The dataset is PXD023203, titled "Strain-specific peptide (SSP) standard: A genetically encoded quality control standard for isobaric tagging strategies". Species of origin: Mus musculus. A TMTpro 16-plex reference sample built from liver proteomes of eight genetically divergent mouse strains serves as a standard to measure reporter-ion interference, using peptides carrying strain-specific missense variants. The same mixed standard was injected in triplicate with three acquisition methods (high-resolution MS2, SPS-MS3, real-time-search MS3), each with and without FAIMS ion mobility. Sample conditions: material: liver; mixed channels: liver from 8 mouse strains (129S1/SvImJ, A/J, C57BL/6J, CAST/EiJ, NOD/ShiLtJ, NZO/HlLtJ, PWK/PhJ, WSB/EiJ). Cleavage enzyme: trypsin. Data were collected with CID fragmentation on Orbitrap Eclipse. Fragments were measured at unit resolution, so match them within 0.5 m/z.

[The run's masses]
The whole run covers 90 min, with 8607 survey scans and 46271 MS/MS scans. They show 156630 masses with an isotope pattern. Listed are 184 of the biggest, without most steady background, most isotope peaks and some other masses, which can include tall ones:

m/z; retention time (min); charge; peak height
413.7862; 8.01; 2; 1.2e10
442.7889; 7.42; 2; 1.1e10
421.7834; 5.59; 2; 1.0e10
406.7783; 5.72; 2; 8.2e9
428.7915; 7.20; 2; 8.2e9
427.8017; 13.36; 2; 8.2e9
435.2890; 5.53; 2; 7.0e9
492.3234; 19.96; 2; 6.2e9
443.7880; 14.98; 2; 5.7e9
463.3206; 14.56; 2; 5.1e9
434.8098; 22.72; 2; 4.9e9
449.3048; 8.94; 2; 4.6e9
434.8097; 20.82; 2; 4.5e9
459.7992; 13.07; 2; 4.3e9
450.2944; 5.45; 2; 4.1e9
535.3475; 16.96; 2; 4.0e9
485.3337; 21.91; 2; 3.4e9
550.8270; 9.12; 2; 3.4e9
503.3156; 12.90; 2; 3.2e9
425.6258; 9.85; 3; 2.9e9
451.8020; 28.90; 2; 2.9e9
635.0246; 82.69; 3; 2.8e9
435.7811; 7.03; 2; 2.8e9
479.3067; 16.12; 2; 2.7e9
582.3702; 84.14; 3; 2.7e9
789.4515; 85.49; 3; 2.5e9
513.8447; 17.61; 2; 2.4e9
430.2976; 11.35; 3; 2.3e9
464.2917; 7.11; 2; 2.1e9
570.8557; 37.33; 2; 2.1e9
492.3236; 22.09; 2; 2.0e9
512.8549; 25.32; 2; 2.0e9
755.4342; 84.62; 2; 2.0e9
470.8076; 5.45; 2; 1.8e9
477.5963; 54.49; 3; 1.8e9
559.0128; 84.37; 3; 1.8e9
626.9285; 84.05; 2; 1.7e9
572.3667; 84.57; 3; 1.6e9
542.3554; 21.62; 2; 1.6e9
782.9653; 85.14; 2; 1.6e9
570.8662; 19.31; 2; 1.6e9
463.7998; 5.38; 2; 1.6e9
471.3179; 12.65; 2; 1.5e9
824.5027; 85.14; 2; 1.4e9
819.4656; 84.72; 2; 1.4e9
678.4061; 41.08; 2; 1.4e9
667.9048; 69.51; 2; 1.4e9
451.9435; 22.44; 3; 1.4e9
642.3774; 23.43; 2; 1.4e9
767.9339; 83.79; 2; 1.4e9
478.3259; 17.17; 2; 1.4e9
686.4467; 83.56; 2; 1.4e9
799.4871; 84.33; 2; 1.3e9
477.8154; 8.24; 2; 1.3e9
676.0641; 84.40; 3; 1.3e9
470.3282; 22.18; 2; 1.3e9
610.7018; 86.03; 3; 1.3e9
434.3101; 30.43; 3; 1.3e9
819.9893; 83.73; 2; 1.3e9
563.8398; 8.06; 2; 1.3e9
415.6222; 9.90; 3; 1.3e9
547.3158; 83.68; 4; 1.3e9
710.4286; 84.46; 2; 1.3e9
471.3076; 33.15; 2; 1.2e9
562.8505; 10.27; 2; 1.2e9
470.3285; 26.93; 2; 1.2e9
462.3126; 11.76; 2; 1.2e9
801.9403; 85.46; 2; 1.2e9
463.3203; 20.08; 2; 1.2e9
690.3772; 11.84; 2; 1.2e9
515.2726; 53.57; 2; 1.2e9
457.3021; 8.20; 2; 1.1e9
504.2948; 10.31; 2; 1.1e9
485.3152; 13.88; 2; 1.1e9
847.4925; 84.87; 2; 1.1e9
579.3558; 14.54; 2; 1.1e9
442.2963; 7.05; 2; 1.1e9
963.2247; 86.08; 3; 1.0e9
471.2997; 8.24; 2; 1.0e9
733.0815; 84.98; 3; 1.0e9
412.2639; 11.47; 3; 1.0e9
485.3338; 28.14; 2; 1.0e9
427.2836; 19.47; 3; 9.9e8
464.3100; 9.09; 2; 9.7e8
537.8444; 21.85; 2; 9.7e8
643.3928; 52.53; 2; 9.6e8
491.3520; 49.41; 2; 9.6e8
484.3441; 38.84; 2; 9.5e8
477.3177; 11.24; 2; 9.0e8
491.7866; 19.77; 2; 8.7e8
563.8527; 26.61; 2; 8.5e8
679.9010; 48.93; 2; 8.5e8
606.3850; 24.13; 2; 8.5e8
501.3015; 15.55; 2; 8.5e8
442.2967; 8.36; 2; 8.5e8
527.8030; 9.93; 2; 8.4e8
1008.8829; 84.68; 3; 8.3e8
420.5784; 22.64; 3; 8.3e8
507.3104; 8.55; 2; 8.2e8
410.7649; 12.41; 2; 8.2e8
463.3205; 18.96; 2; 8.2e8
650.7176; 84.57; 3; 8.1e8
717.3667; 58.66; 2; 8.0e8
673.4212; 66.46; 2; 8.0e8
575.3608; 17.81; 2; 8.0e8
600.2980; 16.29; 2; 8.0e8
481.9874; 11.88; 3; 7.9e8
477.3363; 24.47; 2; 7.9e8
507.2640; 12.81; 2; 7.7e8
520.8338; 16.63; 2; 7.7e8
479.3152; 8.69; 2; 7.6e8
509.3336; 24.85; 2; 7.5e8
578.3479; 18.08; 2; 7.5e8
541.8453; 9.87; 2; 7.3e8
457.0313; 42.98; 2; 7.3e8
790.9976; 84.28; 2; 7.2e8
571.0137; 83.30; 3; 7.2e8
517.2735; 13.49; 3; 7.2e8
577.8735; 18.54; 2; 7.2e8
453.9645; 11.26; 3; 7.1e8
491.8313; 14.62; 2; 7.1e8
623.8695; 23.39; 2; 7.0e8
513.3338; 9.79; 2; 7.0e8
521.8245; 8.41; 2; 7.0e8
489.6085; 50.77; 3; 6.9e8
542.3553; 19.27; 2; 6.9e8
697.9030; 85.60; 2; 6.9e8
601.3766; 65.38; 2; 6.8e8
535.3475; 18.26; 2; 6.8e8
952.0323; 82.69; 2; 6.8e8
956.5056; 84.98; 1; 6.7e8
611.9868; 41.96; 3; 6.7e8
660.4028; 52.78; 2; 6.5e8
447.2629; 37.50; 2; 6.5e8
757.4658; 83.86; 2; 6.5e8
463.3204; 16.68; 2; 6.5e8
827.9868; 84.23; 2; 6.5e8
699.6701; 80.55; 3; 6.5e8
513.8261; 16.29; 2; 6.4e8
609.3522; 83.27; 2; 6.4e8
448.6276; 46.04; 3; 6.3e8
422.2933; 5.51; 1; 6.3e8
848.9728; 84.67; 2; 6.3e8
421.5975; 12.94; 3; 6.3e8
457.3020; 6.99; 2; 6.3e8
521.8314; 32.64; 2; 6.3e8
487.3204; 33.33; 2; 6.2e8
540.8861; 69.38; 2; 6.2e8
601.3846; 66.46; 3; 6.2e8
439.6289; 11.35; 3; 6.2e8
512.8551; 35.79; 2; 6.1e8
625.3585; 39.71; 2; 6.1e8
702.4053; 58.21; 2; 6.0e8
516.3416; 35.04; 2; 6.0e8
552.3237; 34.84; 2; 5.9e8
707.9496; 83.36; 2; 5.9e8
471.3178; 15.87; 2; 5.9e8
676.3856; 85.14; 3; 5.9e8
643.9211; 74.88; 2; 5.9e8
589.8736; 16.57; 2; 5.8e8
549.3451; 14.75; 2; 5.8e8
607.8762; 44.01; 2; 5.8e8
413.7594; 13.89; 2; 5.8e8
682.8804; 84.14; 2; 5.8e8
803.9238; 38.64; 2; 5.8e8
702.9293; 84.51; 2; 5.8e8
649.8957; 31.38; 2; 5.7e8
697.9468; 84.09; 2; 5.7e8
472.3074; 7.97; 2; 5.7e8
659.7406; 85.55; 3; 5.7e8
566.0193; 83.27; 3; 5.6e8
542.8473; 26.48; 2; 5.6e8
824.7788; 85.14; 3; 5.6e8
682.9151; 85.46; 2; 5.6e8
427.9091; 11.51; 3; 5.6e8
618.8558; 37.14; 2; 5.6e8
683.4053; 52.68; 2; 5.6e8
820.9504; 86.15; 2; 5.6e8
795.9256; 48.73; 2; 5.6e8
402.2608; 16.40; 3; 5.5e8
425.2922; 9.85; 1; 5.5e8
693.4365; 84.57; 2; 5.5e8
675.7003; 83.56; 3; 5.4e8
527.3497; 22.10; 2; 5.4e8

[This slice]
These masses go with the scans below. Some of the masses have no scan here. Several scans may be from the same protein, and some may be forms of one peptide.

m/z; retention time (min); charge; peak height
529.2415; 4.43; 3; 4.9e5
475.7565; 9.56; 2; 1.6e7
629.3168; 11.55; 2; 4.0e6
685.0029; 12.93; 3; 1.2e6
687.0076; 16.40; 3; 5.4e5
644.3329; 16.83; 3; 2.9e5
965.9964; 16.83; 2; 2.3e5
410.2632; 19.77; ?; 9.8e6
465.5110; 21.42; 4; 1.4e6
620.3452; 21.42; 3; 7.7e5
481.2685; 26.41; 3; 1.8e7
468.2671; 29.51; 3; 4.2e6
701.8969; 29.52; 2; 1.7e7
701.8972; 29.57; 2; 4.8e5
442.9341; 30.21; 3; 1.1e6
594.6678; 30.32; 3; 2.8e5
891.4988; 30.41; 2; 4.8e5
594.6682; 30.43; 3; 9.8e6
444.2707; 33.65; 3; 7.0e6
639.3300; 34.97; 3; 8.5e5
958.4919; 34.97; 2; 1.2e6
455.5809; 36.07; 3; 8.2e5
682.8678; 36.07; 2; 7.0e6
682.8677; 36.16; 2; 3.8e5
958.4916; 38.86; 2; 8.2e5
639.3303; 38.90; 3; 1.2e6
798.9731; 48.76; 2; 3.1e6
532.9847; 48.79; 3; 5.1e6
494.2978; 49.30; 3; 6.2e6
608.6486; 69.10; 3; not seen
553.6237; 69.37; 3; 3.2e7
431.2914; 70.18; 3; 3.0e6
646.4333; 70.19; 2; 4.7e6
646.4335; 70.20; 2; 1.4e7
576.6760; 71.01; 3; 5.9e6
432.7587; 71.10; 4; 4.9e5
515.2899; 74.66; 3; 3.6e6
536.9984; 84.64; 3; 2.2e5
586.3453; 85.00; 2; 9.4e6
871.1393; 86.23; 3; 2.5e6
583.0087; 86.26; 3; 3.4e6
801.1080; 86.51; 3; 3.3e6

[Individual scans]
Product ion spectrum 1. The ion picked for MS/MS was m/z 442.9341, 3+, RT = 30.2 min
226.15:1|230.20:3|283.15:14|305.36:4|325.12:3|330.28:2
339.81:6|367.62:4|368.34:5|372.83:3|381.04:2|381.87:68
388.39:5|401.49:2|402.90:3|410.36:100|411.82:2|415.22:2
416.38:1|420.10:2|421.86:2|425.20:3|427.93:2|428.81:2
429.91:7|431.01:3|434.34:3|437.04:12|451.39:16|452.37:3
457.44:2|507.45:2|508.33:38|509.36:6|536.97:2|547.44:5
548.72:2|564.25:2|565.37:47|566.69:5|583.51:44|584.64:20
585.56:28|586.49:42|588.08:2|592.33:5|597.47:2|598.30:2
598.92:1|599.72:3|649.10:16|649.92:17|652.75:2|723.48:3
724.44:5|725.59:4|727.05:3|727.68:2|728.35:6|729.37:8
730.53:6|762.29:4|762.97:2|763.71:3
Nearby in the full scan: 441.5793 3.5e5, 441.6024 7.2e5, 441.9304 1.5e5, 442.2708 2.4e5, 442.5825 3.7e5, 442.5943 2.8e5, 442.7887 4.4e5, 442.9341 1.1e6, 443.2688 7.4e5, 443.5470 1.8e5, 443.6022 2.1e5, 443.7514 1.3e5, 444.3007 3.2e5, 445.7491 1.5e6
Peptide call: [TMTpro]-DTAGLGGK[TMTpro]
Match probability: 0.99
Source protein: von Willebrand factor A domain-containing protein 8 (Vwa8, Q8CC88)
Peak identities:
b6^2: 410.36
b5^2: 381.87
y3: 565.37
y2: 508.33
y1: 451.39
y3^2: 283.15
precursor-18^3: 437.04
y2 13C: 509.36
y4^2: 339.81
y5^2: 368.34
b3: 592.33
y1 13C: 452.37
y1-17: 434.34

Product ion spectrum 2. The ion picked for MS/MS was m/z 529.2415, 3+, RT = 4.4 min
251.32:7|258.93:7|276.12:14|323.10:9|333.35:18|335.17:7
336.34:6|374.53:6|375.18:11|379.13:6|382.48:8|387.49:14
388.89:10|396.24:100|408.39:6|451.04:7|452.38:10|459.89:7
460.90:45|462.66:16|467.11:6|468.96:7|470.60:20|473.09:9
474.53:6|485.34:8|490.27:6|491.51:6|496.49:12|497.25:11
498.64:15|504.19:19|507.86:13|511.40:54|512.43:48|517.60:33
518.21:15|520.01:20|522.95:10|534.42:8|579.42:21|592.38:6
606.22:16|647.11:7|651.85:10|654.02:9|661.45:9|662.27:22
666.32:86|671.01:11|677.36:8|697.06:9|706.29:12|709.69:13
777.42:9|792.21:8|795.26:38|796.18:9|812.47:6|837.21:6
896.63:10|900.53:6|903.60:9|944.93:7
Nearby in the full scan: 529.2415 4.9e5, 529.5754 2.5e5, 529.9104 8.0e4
Peptide call: [TMTpro]-DNQEESGM[Oxidation]EAR
Match probability: 0.99
Source protein: CAAX prenyl protease 1 homolog (Zmpste24, Q80W54)
Peak identities:
b4^2: 396.24
y6: 666.32
b5^2: 460.90
y7: 795.26
b3: 662.27
y5: 579.42
b6^2 or y4-18: 504.19
b8^2: 606.22
y8^2: 462.66
b10^2: 706.29
y3: 375.18
b9^2: 671.01
y7 13C: 796.18
b2: 534.42

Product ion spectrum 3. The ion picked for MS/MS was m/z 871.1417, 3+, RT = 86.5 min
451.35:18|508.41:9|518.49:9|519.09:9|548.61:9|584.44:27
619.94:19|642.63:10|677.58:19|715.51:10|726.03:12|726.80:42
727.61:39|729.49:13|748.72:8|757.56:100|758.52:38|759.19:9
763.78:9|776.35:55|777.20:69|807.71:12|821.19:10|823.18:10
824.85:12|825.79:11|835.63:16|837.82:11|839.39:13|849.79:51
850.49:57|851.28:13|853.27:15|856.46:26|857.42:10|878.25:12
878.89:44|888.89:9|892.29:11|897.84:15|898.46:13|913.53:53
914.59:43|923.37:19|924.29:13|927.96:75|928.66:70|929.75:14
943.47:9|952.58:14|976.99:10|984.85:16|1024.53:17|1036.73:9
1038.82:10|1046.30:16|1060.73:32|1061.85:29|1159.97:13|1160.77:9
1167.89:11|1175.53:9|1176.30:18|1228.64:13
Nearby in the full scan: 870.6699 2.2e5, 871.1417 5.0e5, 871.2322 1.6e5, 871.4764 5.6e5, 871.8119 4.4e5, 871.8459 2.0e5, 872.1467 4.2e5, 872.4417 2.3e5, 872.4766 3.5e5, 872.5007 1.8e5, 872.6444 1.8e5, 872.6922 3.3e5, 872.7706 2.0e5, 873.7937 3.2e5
Peptide call: [TMTpro]-DLFQDLMADVVFGVPSVIVSR
Match probability: 0.90
Source protein: Carboxylesterase 1D (Ces1d, Q8VCT4)
Peak identities:
y7: 757.56
b14^2: 927.96
b11^2: 776.35
y9: 913.53
b12^2: 849.79
b13^2: 878.89
b10^2: 726.80
y7 13C: 758.52
y10 or b17-18^2: 1060.73
y8: 856.46
b5: 923.37
b5 13C: 924.29
y8 13C: 857.42
b19^2: 1175.53
b6: 1036.73

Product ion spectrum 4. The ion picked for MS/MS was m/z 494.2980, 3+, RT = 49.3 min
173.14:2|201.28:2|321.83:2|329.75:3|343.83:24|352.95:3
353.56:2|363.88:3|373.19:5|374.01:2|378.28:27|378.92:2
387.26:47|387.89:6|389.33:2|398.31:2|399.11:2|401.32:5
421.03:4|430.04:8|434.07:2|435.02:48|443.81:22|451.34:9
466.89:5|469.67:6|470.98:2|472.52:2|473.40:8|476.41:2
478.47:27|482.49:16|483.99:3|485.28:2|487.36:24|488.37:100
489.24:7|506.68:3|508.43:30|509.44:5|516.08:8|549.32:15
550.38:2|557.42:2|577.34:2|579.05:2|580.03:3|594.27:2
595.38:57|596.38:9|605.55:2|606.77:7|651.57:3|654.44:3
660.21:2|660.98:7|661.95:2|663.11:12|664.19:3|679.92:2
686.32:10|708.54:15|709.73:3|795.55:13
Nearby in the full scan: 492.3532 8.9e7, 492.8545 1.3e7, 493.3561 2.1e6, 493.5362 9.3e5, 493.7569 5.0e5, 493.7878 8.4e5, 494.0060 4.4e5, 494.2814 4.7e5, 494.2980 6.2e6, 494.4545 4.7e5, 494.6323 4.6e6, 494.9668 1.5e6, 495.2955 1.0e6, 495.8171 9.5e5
Peptide call: [TMTpro]-MIHSLSGK[TMTpro]
Match probability: 0.99
Source protein: Kynurenine 3-monooxygenase (Kmo, Q91WN4)
Peak identities:
precursor-18^3: 488.37
y3: 595.38
b5-18^2: 435.02
b4^2: 387.26
y2: 508.43
b4-18^2: 378.28
b6-18^2: 478.47
b6^2: 487.36
b3^2: 343.83
b5^2: 443.81
y4: 708.54
b2: 549.32
y5: 795.55
b3: 686.32
y3 13C: 596.38
y1: 451.34
y6^2: 466.89
y2 13C: 509.44
y4 13C: 709.73
b2 13C: 550.38

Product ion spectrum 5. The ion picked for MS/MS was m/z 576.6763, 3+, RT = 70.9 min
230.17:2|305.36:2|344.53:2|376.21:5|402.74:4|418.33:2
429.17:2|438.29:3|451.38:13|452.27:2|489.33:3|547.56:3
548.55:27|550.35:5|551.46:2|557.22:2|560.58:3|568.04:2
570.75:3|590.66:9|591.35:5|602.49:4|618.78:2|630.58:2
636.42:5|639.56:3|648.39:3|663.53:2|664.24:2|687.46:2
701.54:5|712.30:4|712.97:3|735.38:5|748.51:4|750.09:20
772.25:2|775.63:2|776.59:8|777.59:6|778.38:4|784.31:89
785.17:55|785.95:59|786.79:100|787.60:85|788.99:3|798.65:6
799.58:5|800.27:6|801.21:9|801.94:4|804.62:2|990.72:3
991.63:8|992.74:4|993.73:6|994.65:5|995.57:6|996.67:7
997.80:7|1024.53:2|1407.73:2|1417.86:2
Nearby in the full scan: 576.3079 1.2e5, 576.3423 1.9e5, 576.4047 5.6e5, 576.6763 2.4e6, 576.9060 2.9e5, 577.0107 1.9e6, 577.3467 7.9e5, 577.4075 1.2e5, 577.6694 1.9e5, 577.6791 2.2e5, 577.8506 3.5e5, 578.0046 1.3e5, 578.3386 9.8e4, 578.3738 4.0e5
Peptide call: [TMTpro]-PSFVSAMRPK[TMTpro]
Match probability: 0.90
Source protein: Carboxylesterase 1D (Ces1d, Q8VCT4)
Peak identities:
y2: 548.55
y1: 451.38
b8^2: 590.66
y6: 993.73
b4: 735.38
b3: 636.42
b2: 489.33
b9^2: 639.56
y3-17: 687.46
y1 13C: 452.27
b7: 1024.53

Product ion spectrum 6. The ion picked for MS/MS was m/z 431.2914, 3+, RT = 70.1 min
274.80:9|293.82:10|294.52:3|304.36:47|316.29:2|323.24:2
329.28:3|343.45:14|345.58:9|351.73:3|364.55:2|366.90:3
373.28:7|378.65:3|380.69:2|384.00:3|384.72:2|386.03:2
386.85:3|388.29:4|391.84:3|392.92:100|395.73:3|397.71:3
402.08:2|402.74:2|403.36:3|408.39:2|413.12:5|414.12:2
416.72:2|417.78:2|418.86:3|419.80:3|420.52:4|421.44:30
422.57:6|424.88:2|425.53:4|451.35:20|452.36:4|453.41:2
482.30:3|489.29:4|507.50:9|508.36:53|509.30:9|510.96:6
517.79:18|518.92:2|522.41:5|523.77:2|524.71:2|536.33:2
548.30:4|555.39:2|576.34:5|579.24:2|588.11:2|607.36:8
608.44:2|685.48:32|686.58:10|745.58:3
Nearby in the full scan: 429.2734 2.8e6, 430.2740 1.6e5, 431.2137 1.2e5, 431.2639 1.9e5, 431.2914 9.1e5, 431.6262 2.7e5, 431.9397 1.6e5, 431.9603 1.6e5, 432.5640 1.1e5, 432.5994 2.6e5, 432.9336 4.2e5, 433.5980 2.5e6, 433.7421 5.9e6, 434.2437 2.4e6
Peptide call: [TMTpro]-LAPVVGK[TMTpro]
Match probability: 0.85
Alternatives: something else, probability 0.15
Source protein: Peroxisomal sarcosine oxidase (Pipox, Q9D826)
Peak identities:
b5^2: 392.92
y2: 508.36
y3^2: 304.36
b4: 685.48
b6^2: 421.44
y1: 451.35
b4^2: 343.45
b4 13C: 686.58
b3^2: 293.82
y2 13C: 509.30
y3: 607.36
b2: 489.29
y1 13C: 452.36
y3 13C: 608.44

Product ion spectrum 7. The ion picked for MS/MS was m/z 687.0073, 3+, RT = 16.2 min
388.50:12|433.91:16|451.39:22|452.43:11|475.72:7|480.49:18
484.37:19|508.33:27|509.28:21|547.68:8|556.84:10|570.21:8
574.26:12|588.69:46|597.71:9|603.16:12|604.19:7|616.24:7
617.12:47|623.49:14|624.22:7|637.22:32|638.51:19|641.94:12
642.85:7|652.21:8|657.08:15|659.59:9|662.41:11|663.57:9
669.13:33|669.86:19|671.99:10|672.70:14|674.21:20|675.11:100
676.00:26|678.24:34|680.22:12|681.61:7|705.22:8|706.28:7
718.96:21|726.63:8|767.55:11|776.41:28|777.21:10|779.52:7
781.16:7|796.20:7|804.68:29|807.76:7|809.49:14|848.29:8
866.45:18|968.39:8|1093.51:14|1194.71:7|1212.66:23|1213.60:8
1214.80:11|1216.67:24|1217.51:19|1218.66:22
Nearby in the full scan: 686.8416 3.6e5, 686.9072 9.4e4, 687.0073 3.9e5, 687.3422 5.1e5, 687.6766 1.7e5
Peptide call: [TMTpro]-EEAAAGSGS[Formyl]TGEGDGK[TMTpro]
Match probability: 0.50
Alternatives: [TMTpro]-EEAAAGSGST[Formyl]GEGDGK[TMTpro], probability 0.20; [TMTpro]-EEAAAGS[Formyl]GSTGEGDGK[TMTpro], probability 0.15
Too few site-determining ions to place the modification firmly.
Source protein: 26S proteasome non-ATPase regulatory subunit 3 (Psmd3, P14685)
Peak identities under the best match:
b11-18^2: 617.12
y12^2: 678.24
b5: 776.41
y2: 508.33
y1: 451.39
b13^2: 718.96
y7^2: 484.37
b8-18^2: 480.49
y6: 866.45
y6^2: 433.91
y3: 623.49
y5: 809.49
b14-18^2: 767.55
y4-18: 662.41
y9^2: 570.21
b3-18: 616.24

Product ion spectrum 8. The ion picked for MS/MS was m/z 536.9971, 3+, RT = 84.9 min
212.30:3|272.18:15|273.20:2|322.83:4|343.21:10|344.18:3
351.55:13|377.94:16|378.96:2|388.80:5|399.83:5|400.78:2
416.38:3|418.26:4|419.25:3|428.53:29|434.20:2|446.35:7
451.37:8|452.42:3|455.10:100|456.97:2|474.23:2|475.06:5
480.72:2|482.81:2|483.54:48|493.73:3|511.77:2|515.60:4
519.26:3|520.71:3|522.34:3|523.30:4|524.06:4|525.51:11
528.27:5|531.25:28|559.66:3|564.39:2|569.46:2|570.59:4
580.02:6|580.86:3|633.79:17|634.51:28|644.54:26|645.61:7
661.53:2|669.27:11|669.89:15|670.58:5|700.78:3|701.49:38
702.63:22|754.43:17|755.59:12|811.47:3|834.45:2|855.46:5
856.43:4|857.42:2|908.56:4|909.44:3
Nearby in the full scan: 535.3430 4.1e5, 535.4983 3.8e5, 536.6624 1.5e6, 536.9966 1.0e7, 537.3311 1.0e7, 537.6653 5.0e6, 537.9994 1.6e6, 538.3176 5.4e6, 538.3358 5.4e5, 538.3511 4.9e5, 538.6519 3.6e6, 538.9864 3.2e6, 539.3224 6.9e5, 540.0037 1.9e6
Peptide call: [TMTpro]-LLLGPGPSNLAPR
Match probability: 0.99
Source protein: Alanine--glyoxylate aminotransferase (Agxt, O35423)
Peak identities:
y9^2: 455.10
y10^2: 483.54
b4: 701.49
b6^2: 428.53
b3: 644.54
b4 13C: 702.63
y7: 754.43
b10^2: 633.79
y7^2: 377.94
y2: 272.18
b11^2: 669.89
b4^2: 351.55
y3: 343.21
b3 13C: 645.61
b1: 418.26
y9: 908.56
y8: 811.47

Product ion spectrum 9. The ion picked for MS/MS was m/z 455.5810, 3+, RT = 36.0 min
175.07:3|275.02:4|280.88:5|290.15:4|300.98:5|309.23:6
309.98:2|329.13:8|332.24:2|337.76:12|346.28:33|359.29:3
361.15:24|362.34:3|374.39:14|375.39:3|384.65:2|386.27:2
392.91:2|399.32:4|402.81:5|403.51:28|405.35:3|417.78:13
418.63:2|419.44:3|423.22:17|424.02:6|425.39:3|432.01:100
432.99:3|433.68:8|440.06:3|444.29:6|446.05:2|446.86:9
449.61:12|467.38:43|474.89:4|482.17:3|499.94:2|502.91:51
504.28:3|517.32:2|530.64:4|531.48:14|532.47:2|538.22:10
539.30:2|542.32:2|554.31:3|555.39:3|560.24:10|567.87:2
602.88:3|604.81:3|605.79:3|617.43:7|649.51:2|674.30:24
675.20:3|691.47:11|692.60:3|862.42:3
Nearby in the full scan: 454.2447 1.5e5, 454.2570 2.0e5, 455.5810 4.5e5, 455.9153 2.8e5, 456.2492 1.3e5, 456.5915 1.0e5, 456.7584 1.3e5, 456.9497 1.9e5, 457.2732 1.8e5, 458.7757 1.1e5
Peptide call: [TMTpro]-LLC[Carbamidomethyl]GGGAAADR
Match probability: 0.99
Source protein: Aldehyde dehydrogenase, mitochondrial (Aldh2, P47738)
Peak identities:
b6^2 or y4: 432.01
b8^2: 502.91
b7^2: 467.38
b3^2: 346.28
b5^2: 403.51
y8: 674.30
y3: 361.15
b6-18^2 or b6-17^2: 423.22
b2: 531.48
y9^2: 417.78
y8^2: 337.76
precursor-18^3: 449.61
b3: 691.47
b9^2: 538.22
y6: 560.24
y7: 617.43
y7^2: 309.23
y2: 290.15
y8 13C: 675.20
b3 13C: 692.60
y1: 175.07
b6: 862.42
y3 13C: 362.34
b2 13C: 532.47

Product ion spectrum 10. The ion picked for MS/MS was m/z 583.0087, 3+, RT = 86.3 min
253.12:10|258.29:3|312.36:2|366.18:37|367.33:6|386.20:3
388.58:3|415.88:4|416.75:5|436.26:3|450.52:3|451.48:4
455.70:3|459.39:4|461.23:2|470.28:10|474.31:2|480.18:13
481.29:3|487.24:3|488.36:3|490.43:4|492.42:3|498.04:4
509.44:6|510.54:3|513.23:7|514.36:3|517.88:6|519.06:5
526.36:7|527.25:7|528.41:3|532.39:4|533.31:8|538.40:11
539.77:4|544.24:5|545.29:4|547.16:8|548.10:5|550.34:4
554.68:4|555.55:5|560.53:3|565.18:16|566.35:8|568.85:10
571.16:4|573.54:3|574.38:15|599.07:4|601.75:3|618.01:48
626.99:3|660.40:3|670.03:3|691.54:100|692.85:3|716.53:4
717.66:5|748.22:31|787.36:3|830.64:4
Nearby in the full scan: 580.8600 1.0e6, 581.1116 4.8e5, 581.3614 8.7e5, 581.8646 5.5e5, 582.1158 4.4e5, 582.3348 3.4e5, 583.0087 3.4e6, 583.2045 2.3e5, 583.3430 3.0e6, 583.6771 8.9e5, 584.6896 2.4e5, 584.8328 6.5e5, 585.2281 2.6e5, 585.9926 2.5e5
Peptide call: [TMTpro]-SVLLLEQFFLPH
Match probability: 0.85
Alternatives: something else, probability 0.15
Source protein: Peroxisomal sarcosine oxidase (Pipox, Q9D826)
Peak identities:
b9^2: 691.54
b8^2: 618.01
y3: 366.18
b10^2: 748.22
b6^2: 480.18
y2: 253.12
y4: 513.23
y3 13C: 367.33
b5: 830.64
y5: 660.40
y4 13C: 514.36

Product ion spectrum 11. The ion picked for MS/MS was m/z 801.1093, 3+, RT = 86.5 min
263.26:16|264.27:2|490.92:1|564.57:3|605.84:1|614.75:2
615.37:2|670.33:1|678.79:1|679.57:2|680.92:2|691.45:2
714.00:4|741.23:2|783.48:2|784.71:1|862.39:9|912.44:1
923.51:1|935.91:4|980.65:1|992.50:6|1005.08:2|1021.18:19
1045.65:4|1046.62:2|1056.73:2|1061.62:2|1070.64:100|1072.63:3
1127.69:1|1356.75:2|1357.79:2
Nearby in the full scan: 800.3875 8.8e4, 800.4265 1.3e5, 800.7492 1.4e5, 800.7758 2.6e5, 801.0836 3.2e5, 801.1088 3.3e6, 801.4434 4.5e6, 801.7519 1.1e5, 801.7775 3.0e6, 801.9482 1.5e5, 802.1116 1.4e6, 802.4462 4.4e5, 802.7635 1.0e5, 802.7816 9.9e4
Peptide call: [TMTpro]-YVNLEGFTQPVAVFLGVPF
Match probability: 0.90
Source protein: Carboxylesterase 1D (Ces1d, Q8VCT4)
Peak identities:
y2: 263.26
b13^2: 862.39
b15^2: 992.50
y10: 1045.65
b14^2: 935.91
b7^2: 564.57
y10 13C: 1046.62
b9: 1356.75
b9 13C: 1357.79
b7: 1127.69

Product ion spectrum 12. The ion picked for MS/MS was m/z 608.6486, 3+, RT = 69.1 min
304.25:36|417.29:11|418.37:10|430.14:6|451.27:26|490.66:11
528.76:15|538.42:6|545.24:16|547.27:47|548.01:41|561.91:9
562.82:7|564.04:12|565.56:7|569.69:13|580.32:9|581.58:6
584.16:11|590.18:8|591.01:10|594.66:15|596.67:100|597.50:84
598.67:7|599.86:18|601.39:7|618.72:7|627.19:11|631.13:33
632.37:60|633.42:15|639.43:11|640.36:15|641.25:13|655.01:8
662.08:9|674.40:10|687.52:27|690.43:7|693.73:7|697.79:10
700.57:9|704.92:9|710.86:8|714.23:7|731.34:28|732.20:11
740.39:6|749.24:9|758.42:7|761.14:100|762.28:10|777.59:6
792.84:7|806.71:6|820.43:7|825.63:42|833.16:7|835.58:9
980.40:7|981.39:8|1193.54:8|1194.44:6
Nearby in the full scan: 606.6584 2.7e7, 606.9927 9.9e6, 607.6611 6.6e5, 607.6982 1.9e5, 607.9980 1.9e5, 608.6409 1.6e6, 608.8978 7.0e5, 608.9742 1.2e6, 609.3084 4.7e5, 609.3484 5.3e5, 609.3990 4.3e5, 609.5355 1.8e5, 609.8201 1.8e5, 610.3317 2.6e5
Peptide call: [TMTpro]-ENSSEELVSQLER
Match probability: 0.99
Source protein: ATP-binding cassette sub-family C member 6 (Abcc6, Q9R1S7)
Peak identities:
b8^2: 596.67
b11^2: 761.14
y5: 632.37
b7^2: 547.27
b12^2: 825.63
y2: 304.25
y6: 731.34
y4: 545.24
b9^2: 640.36
y5 13C: 633.42
y3: 417.29
b6^2: 490.66
y6 13C: 732.20
b6: 980.40
b7-18^2: 538.42

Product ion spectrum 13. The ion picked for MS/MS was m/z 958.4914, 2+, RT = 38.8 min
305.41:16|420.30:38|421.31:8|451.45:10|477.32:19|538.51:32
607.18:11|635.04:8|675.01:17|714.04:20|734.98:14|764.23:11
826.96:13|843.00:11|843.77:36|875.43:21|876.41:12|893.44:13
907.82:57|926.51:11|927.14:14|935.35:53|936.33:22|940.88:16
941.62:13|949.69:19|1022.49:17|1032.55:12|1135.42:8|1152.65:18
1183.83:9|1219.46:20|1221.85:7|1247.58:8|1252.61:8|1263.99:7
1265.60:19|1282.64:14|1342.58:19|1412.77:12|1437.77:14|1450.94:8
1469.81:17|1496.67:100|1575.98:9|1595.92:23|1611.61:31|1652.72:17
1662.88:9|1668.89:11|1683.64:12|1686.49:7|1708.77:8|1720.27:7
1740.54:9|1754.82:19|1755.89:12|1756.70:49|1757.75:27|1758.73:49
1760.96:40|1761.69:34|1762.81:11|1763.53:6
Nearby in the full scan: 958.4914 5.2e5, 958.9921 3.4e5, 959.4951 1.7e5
Peptide call: [TMTpro]-DGASEEET[Formyl]NLSK[TMTpro]
Match probability: 0.85
Alternatives: something else, probability 0.15
Source protein: Carboxylesterase 1D (Ces1d, Q8VCT4)
Peak identities:
y11: 1496.67
b1: 420.30
y2: 538.51
b6-18: 875.43
precursor-18^2: 949.69
b9: 1265.60
b2: 477.32
y7: 1152.65
b7: 1022.49
b6: 893.44
b6-18 13C: 876.41
y1: 451.45
b1 13C: 421.31
b9-18: 1247.58

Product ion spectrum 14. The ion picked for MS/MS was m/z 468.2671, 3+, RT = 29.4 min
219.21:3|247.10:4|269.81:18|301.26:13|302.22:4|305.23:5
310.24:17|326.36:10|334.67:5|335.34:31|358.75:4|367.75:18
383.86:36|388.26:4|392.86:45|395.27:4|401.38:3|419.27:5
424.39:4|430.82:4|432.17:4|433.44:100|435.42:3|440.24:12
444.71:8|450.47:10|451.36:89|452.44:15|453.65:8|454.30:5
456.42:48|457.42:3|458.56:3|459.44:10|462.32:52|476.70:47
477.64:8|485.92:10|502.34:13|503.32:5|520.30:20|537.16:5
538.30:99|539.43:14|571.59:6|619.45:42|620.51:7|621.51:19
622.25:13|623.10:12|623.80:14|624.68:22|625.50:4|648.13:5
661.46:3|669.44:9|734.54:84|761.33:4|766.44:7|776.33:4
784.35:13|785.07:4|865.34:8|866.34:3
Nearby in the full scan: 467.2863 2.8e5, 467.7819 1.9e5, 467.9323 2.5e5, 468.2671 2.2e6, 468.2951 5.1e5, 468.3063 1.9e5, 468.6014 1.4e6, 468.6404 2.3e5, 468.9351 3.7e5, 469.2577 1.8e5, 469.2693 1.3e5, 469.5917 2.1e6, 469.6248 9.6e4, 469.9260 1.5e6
Peptide call: [TMTpro]-QSVDMSK[TMTpro]
Match probability: 0.99
Source protein: Adrenodoxin, mitochondrial (Fdx1, P46656)
Peak identities:
y2: 538.30
y1: 451.36
b4: 734.54
precursor-18^3: 462.32
b6^2: 476.70
y4^2: 392.86
b3: 619.45
y3^2: 335.34
b2: 520.30
b4^2: 367.75
y2^2: 269.81
y1 13C: 452.44
y2 13C: 539.43
y4: 784.35
b2-18: 502.34
y6^2: 485.92
y3: 669.44
b5: 865.34
b3 13C: 620.51
b5 13C: 866.34

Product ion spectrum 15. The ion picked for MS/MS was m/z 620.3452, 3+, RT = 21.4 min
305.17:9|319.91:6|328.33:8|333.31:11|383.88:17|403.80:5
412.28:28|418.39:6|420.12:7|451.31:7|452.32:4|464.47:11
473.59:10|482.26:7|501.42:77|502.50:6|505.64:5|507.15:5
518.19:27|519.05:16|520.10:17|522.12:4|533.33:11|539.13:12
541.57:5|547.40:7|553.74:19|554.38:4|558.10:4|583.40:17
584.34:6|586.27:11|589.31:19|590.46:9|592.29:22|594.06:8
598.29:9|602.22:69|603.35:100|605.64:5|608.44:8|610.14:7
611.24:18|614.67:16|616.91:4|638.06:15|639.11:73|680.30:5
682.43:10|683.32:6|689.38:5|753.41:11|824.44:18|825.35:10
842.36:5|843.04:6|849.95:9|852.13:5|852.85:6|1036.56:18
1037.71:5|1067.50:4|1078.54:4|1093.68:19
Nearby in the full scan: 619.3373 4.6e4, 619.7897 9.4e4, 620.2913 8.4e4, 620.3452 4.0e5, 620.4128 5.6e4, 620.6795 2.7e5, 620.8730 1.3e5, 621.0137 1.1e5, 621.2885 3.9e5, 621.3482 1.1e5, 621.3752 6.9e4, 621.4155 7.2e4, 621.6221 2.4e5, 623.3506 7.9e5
Peptide call: [TMTpro]-PVHQGPDAAVTGHIR
Match probability: 0.99
Source protein: Coatomer subunit beta (Copb1, Q9JIF7)
Peak identities:
b2: 501.42
b10^2: 639.11
b5^2: 412.28
b7^2: 518.19
y11: 1093.68
b8^2: 553.74
b9^2: 589.31
y12^2: 611.24
y8: 824.44
y10: 1036.56
y5: 583.40
b4^2: 383.88
precursor-18^3: 614.67
y7: 753.41
y6: 682.43
y8 13C: 825.35
y11^2: 547.40
y4: 482.26
y5 13C: 584.34
b2 13C: 502.50
b14^2: 843.04
b11^2: 689.38
y10 13C: 1037.71

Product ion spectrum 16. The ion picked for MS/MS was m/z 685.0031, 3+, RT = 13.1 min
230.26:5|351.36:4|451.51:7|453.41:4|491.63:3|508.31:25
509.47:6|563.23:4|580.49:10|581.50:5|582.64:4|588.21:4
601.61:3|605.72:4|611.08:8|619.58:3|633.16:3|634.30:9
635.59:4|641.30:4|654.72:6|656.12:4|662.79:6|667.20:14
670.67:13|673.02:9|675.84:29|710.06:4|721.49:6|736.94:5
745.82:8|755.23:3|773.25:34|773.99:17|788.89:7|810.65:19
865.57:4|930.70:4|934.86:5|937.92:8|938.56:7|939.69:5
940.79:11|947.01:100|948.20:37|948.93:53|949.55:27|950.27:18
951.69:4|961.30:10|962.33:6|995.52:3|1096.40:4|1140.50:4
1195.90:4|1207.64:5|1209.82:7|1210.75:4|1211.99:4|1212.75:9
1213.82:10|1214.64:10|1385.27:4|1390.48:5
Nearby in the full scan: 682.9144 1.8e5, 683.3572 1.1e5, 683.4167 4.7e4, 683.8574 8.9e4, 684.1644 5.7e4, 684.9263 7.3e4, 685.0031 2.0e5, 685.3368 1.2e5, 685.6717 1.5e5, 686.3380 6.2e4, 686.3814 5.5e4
Peptide call: [TMTpro]-EEAAAGSGSTGEGDGK[TMTpro] with a sodium ion in place of a proton (+21.982 Da); the site is not settled
Match probability: 0.40
Alternatives: something else, probability 0.60
Source protein: 26S proteasome non-ATPase regulatory subunit 3 (Psmd3, P14685), if the peptide is right
Peak identities:
b14^2: 773.25
y2: 508.31
y15^2: 810.65
b12-18^2: 667.20
b3: 634.30
y14^2: 745.82
y10^2: 611.08
y1: 451.51
y2 13C: 509.47
b2: 563.23

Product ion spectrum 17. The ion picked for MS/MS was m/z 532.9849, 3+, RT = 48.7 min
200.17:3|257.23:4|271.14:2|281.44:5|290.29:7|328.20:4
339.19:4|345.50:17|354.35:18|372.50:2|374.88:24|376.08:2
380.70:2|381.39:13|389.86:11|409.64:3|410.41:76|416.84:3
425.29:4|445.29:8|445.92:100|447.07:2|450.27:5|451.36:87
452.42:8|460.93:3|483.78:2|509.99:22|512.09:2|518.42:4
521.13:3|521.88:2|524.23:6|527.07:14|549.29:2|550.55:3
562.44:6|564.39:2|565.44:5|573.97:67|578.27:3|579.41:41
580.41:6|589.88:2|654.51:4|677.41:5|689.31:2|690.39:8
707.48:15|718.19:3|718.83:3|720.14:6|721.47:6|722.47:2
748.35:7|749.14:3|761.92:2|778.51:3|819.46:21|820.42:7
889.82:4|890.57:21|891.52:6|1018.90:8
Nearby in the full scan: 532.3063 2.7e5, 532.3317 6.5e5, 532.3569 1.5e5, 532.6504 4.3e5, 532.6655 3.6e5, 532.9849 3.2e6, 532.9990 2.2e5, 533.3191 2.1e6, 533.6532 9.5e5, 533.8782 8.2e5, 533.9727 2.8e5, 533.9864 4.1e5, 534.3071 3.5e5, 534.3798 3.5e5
Peptide call: [TMTpro]-MIQAAAQQK[TMTpro]
Match probability: 0.99
Source protein: Sedoheptulokinase (Shpk, Q9D5J6)
Peak identities:
b6^2: 445.92
y1: 451.36
b5^2: 410.41
b8^2: 573.97
y2: 579.41
b4^2: 374.88
b7^2: 509.99
b5: 819.46
b6: 890.57
y3^2: 354.35
y3: 707.48
precursor-18^3: 527.07
y4-17^2: 381.39
y4^2: 389.86
y3-17: 690.39
y1 13C: 452.42
y2^2: 290.29
b5 13C: 820.42
y2-17: 562.44
y2 13C: 580.41
b6 13C: 891.52
b3: 677.41
y5^2: 425.29
y4: 778.51
y6^2: 460.93
b2: 549.29

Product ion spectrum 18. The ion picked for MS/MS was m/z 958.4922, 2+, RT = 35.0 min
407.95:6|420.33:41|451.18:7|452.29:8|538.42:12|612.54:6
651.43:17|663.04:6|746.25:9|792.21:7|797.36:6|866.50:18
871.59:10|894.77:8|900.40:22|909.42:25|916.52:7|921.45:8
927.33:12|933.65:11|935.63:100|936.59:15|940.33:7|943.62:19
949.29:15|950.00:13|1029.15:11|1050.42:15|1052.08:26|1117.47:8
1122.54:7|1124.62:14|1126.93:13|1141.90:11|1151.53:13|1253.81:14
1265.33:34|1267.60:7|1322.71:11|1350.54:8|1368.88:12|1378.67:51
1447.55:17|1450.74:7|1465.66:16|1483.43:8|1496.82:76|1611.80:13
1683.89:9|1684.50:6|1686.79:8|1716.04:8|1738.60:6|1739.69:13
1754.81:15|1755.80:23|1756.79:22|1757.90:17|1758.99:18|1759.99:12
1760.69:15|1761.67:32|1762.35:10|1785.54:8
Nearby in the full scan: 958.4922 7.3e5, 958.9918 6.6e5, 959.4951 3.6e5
Same precursor as scan 13, but 4 min earlier. A modification may sit on another residue here, which would move the fragments between the two sites. Shared peaks include that scan's b1, y1, y2 and y11.
Peptide call: [TMTpro]-DGAS[Formyl]EEETNLSK[TMTpro]
Match probability: 0.90
Source protein: Carboxylesterase 1D (Ces1d, Q8VCT4)
Peak identities:
y11: 1496.82
b10: 1378.67
b1: 420.33
y5: 866.50
y3: 651.43
b11: 1465.66
b7: 1050.42
precursor-18^2: 949.29
y8: 1253.81
y7: 1124.62
b8: 1151.53
y2: 538.42
y9: 1368.88
b6: 921.45
y1: 451.18

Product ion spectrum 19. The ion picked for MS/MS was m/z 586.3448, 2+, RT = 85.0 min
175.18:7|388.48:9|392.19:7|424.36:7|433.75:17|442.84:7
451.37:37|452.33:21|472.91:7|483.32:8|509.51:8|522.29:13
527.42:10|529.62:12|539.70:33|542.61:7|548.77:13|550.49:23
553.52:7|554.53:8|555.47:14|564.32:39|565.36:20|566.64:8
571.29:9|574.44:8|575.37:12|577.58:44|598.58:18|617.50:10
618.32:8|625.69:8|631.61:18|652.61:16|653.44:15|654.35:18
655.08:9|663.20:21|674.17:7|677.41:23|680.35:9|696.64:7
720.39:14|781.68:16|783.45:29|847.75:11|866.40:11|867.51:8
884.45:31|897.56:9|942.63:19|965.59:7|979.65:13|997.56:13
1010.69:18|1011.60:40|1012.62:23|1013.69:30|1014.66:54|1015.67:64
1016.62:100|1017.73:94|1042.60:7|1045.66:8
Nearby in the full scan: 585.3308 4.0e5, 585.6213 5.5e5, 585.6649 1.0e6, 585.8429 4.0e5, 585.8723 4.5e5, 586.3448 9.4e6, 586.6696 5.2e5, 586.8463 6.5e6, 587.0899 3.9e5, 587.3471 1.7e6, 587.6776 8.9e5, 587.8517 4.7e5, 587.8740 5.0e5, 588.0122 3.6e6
Peptide call: [TMTpro]-FSLMTLR
Match probability: 0.70
Alternatives: [TMTpro]-FSIMTLR, probability 0.20
The I/L forms fit the peaks equally well.
Source protein: Cytochrome P450 2C37 (Cyp2c37, P56654) (or a close relative)
Peak identities under the best match:
precursor-18^2: 577.58
b5: 884.45
b4: 783.45
b3: 652.61
y6: 720.39
b6-18: 979.65
b6: 997.56
b5-18: 866.40
b5-18 13C: 867.51
a1: 424.36
y1: 175.18

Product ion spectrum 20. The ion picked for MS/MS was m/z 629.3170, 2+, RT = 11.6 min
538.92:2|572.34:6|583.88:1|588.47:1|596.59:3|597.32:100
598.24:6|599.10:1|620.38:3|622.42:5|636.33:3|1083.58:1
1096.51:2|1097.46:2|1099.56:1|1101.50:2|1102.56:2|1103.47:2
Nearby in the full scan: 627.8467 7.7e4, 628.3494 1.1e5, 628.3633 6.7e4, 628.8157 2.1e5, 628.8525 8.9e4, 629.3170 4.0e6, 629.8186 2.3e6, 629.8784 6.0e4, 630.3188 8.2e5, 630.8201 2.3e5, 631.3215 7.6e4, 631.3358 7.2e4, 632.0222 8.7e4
Peptide call: [TMTpro]-AMDNM[Oxidation]TVR
Match probability: 0.85
Alternatives: something else, probability 0.15
Source protein: Adrenodoxin, mitochondrial (Fdx1, P46656)
Peak identities:
b3: 622.42
precursor-18^2: 620.38
y5: 636.33
b7: 1083.58

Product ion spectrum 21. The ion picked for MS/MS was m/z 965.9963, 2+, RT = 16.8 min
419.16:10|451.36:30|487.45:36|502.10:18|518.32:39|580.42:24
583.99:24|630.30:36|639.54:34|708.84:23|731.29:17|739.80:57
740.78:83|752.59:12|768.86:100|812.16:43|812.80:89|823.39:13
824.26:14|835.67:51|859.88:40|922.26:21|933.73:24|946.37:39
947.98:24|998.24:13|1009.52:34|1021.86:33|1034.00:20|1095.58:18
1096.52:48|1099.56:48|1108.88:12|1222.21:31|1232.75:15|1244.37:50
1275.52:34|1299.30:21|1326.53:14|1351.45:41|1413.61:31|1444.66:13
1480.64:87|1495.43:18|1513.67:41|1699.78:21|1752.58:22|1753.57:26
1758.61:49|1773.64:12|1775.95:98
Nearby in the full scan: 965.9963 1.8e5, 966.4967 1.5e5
Peptide call: [TMTpro]-NVSTESGENEEK[TMTpro]
Match probability: 0.99
Source protein: C-Jun-amino-terminal kinase-interacting protein 4 (Spag9, Q58A65)
Peak identities:
b11: 1480.64
y7: 1096.52
b10: 1351.45
b2: 518.32
y6: 1009.52
y10: 1413.61
y1: 451.36
y2: 580.42
y9: 1326.53
y4: 823.39
b1: 419.16

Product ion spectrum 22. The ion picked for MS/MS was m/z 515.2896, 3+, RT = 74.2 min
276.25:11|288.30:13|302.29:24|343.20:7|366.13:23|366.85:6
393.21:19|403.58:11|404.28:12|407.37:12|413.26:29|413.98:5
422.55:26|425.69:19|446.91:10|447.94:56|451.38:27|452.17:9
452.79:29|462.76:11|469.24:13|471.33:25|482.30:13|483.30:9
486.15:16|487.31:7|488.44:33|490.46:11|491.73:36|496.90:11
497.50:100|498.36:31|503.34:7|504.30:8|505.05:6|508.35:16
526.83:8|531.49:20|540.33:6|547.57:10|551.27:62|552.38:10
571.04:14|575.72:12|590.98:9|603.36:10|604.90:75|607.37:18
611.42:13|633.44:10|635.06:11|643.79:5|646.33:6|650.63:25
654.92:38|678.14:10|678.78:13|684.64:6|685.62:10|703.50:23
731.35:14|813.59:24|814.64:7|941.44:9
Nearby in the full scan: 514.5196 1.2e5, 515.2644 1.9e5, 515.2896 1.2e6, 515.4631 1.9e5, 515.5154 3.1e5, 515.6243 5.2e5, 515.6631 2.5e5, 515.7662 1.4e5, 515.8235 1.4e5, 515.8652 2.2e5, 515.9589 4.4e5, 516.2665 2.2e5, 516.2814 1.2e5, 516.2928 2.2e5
Peptide call: [TMTpro]-QGIQYVFQTR
Match probability: 0.99
Source protein: Alanine--glyoxylate aminotransferase (Agxt, O35423)
Peak identities:
b6^2: 497.50
y4: 551.27
b5^2: 447.94
b6-18^2: 488.44
y7^2: 471.33
y6: 813.59
b4: 731.35
b7^2: 571.04
y6^2: 407.37
y3: 404.28
y2: 276.25
b2: 490.46
b8^2: 635.06
b3: 603.36
b9^2: 685.62
y4 13C: 552.38
y7: 941.44
y6 13C: 814.64

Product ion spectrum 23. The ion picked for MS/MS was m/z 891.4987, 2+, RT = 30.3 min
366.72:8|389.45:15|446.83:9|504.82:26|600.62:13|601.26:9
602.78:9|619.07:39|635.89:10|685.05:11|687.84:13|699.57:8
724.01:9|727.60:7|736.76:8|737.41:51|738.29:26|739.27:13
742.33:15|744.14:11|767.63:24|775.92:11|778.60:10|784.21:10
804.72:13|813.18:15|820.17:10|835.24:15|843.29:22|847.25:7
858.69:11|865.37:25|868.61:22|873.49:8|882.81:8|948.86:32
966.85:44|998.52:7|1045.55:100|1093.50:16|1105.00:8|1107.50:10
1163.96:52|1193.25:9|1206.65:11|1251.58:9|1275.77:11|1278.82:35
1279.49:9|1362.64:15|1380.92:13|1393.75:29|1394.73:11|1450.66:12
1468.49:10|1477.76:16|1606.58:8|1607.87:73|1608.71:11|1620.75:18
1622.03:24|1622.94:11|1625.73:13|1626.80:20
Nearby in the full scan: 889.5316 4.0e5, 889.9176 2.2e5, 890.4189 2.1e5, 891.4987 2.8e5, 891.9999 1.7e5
Peptide call: [TMTpro]-K[TMTpro]PITDDDVDR
Match probability: 0.99
Source protein: Coatomer subunit beta (Copb1, Q9JIF7)
Peak identities:
y9: 1045.55
b9: 1607.87
b5: 1163.96
b1: 737.41
y5: 619.07
b6: 1278.82
y8: 948.86
b7: 1393.75
b1 13C: 738.29
y7: 835.24
y3: 389.45
b9^2: 804.72
b9 13C: 1608.71
b7 13C: 1394.73
y5-18: 601.26
precursor-18^2: 882.81

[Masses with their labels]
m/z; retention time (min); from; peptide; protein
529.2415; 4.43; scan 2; [TMTpro]-DNQEESGM[Oxidation]EAR; Zmpste24
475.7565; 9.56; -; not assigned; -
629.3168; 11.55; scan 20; [TMTpro]-AMDNM[Oxidation]TVR; Fdx1
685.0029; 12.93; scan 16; [TMTpro]-EEAAAGSGSTGEGDGK[TMTpro] and a sodium ion in place of a proton (+21.982 Da), position not fixed by the fragments (only a guess); Psmd3, if the peptide is right
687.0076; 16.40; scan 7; [TMTpro]-EEAAAGSGS[Formyl]TGEGDGK[TMTpro] (site uncertain); Psmd3
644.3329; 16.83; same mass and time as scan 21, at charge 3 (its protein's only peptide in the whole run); [TMTpro]-NVSTESGENEEK[TMTpro]; Spag9 (rests on one peptide)
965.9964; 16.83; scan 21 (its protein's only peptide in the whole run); [TMTpro]-NVSTESGENEEK[TMTpro]; Spag9 (rests on one peptide)
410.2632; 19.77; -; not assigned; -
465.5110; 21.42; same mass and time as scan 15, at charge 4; [TMTpro]-PVHQGPDAAVTGHIR; Copb1
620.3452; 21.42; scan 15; [TMTpro]-PVHQGPDAAVTGHIR; Copb1
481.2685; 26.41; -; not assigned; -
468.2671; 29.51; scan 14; [TMTpro]-QSVDMSK[TMTpro]; Fdx1
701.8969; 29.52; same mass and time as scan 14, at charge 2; [TMTpro]-QSVDMSK[TMTpro]; Fdx1
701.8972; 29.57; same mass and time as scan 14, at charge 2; [TMTpro]-QSVDMSK[TMTpro]; Fdx1
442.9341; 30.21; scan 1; [TMTpro]-DTAGLGGK[TMTpro]; Vwa8
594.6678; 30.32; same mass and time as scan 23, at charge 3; [TMTpro]-K[TMTpro]PITDDDVDR; Copb1
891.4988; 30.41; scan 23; [TMTpro]-K[TMTpro]PITDDDVDR; Copb1
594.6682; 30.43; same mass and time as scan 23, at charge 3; [TMTpro]-K[TMTpro]PITDDDVDR; Copb1
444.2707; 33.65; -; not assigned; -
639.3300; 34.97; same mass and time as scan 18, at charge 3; [TMTpro]-DGAS[Formyl]EEETNLSK[TMTpro]; Ces1d
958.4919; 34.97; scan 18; [TMTpro]-DGAS[Formyl]EEETNLSK[TMTpro]; Ces1d
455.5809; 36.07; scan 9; [TMTpro]-LLC[Carbamidomethyl]GGGAAADR; Aldh2
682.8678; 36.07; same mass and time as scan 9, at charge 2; [TMTpro]-LLC[Carbamidomethyl]GGGAAADR; Aldh2
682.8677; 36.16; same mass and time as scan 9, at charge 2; [TMTpro]-LLC[Carbamidomethyl]GGGAAADR; Aldh2
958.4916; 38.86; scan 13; [TMTpro]-DGASEEET[Formyl]NLSK[TMTpro]; Ces1d
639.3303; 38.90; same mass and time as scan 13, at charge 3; [TMTpro]-DGASEEET[Formyl]NLSK[TMTpro]; Ces1d
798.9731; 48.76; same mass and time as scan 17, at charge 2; [TMTpro]-MIQAAAQQK[TMTpro]; Shpk
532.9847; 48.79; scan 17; [TMTpro]-MIQAAAQQK[TMTpro]; Shpk
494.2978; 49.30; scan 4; [TMTpro]-MIHSLSGK[TMTpro]; Kmo
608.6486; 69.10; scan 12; [TMTpro]-ENSSEELVSQLER; Abcc6
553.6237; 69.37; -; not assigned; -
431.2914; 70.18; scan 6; [TMTpro]-LAPVVGK[TMTpro]; Pipox
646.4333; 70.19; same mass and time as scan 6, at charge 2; [TMTpro]-LAPVVGK[TMTpro]; Pipox
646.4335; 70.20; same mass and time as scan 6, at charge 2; [TMTpro]-LAPVVGK[TMTpro]; Pipox
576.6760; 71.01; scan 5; [TMTpro]-PSFVSAMRPK[TMTpro]; Ces1d
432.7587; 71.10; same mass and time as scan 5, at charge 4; [TMTpro]-PSFVSAMRPK[TMTpro]; Ces1d
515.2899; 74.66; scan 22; [TMTpro]-QGIQYVFQTR; Agxt
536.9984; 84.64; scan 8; [TMTpro]-LLLGPGPSNLAPR; Agxt
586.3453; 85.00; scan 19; [TMTpro]-FSLMTLR (I or L uncertain); Cyp2c37 (or a close relative)
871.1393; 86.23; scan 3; [TMTpro]-DLFQDLMADVVFGVPSVIVSR; Ces1d
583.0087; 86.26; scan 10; [TMTpro]-SVLLLEQFFLPH; Pipox
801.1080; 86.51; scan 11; [TMTpro]-YVNLEGFTQPVAVFLGVPF; Ces1d

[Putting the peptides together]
- Scans 3, 5, 11, 13 and 18: 4 peptides of Carboxylesterase 1D (Ces1d, Q8VCT4). These scans cover residues 37-55, 413-433, 451-460 and 481-492 of its 565 residues.
- Scans 6 and 10: 2 peptides of Peroxisomal sarcosine oxidase (Pipox, Q9D826). These scans cover residues 32-43 and 353-359 of its 390 residues.
- Scans 8 and 22: 2 peptides of Alanine--glyoxylate aminotransferase (Agxt, O35423). These scans cover residues 46-58 and 84-93 of its 414 residues.
- Scans 14 and 20: 2 peptides of Adrenodoxin, mitochondrial (Fdx1, P46656). These scans cover residues 163-170 and 180-186 of its 188 residues.
- Scans 15 and 23: 2 peptides of Coatomer subunit beta (Copb1, Q9JIF7). These scans cover residues 603-612 and 914-928 of its 953 residues.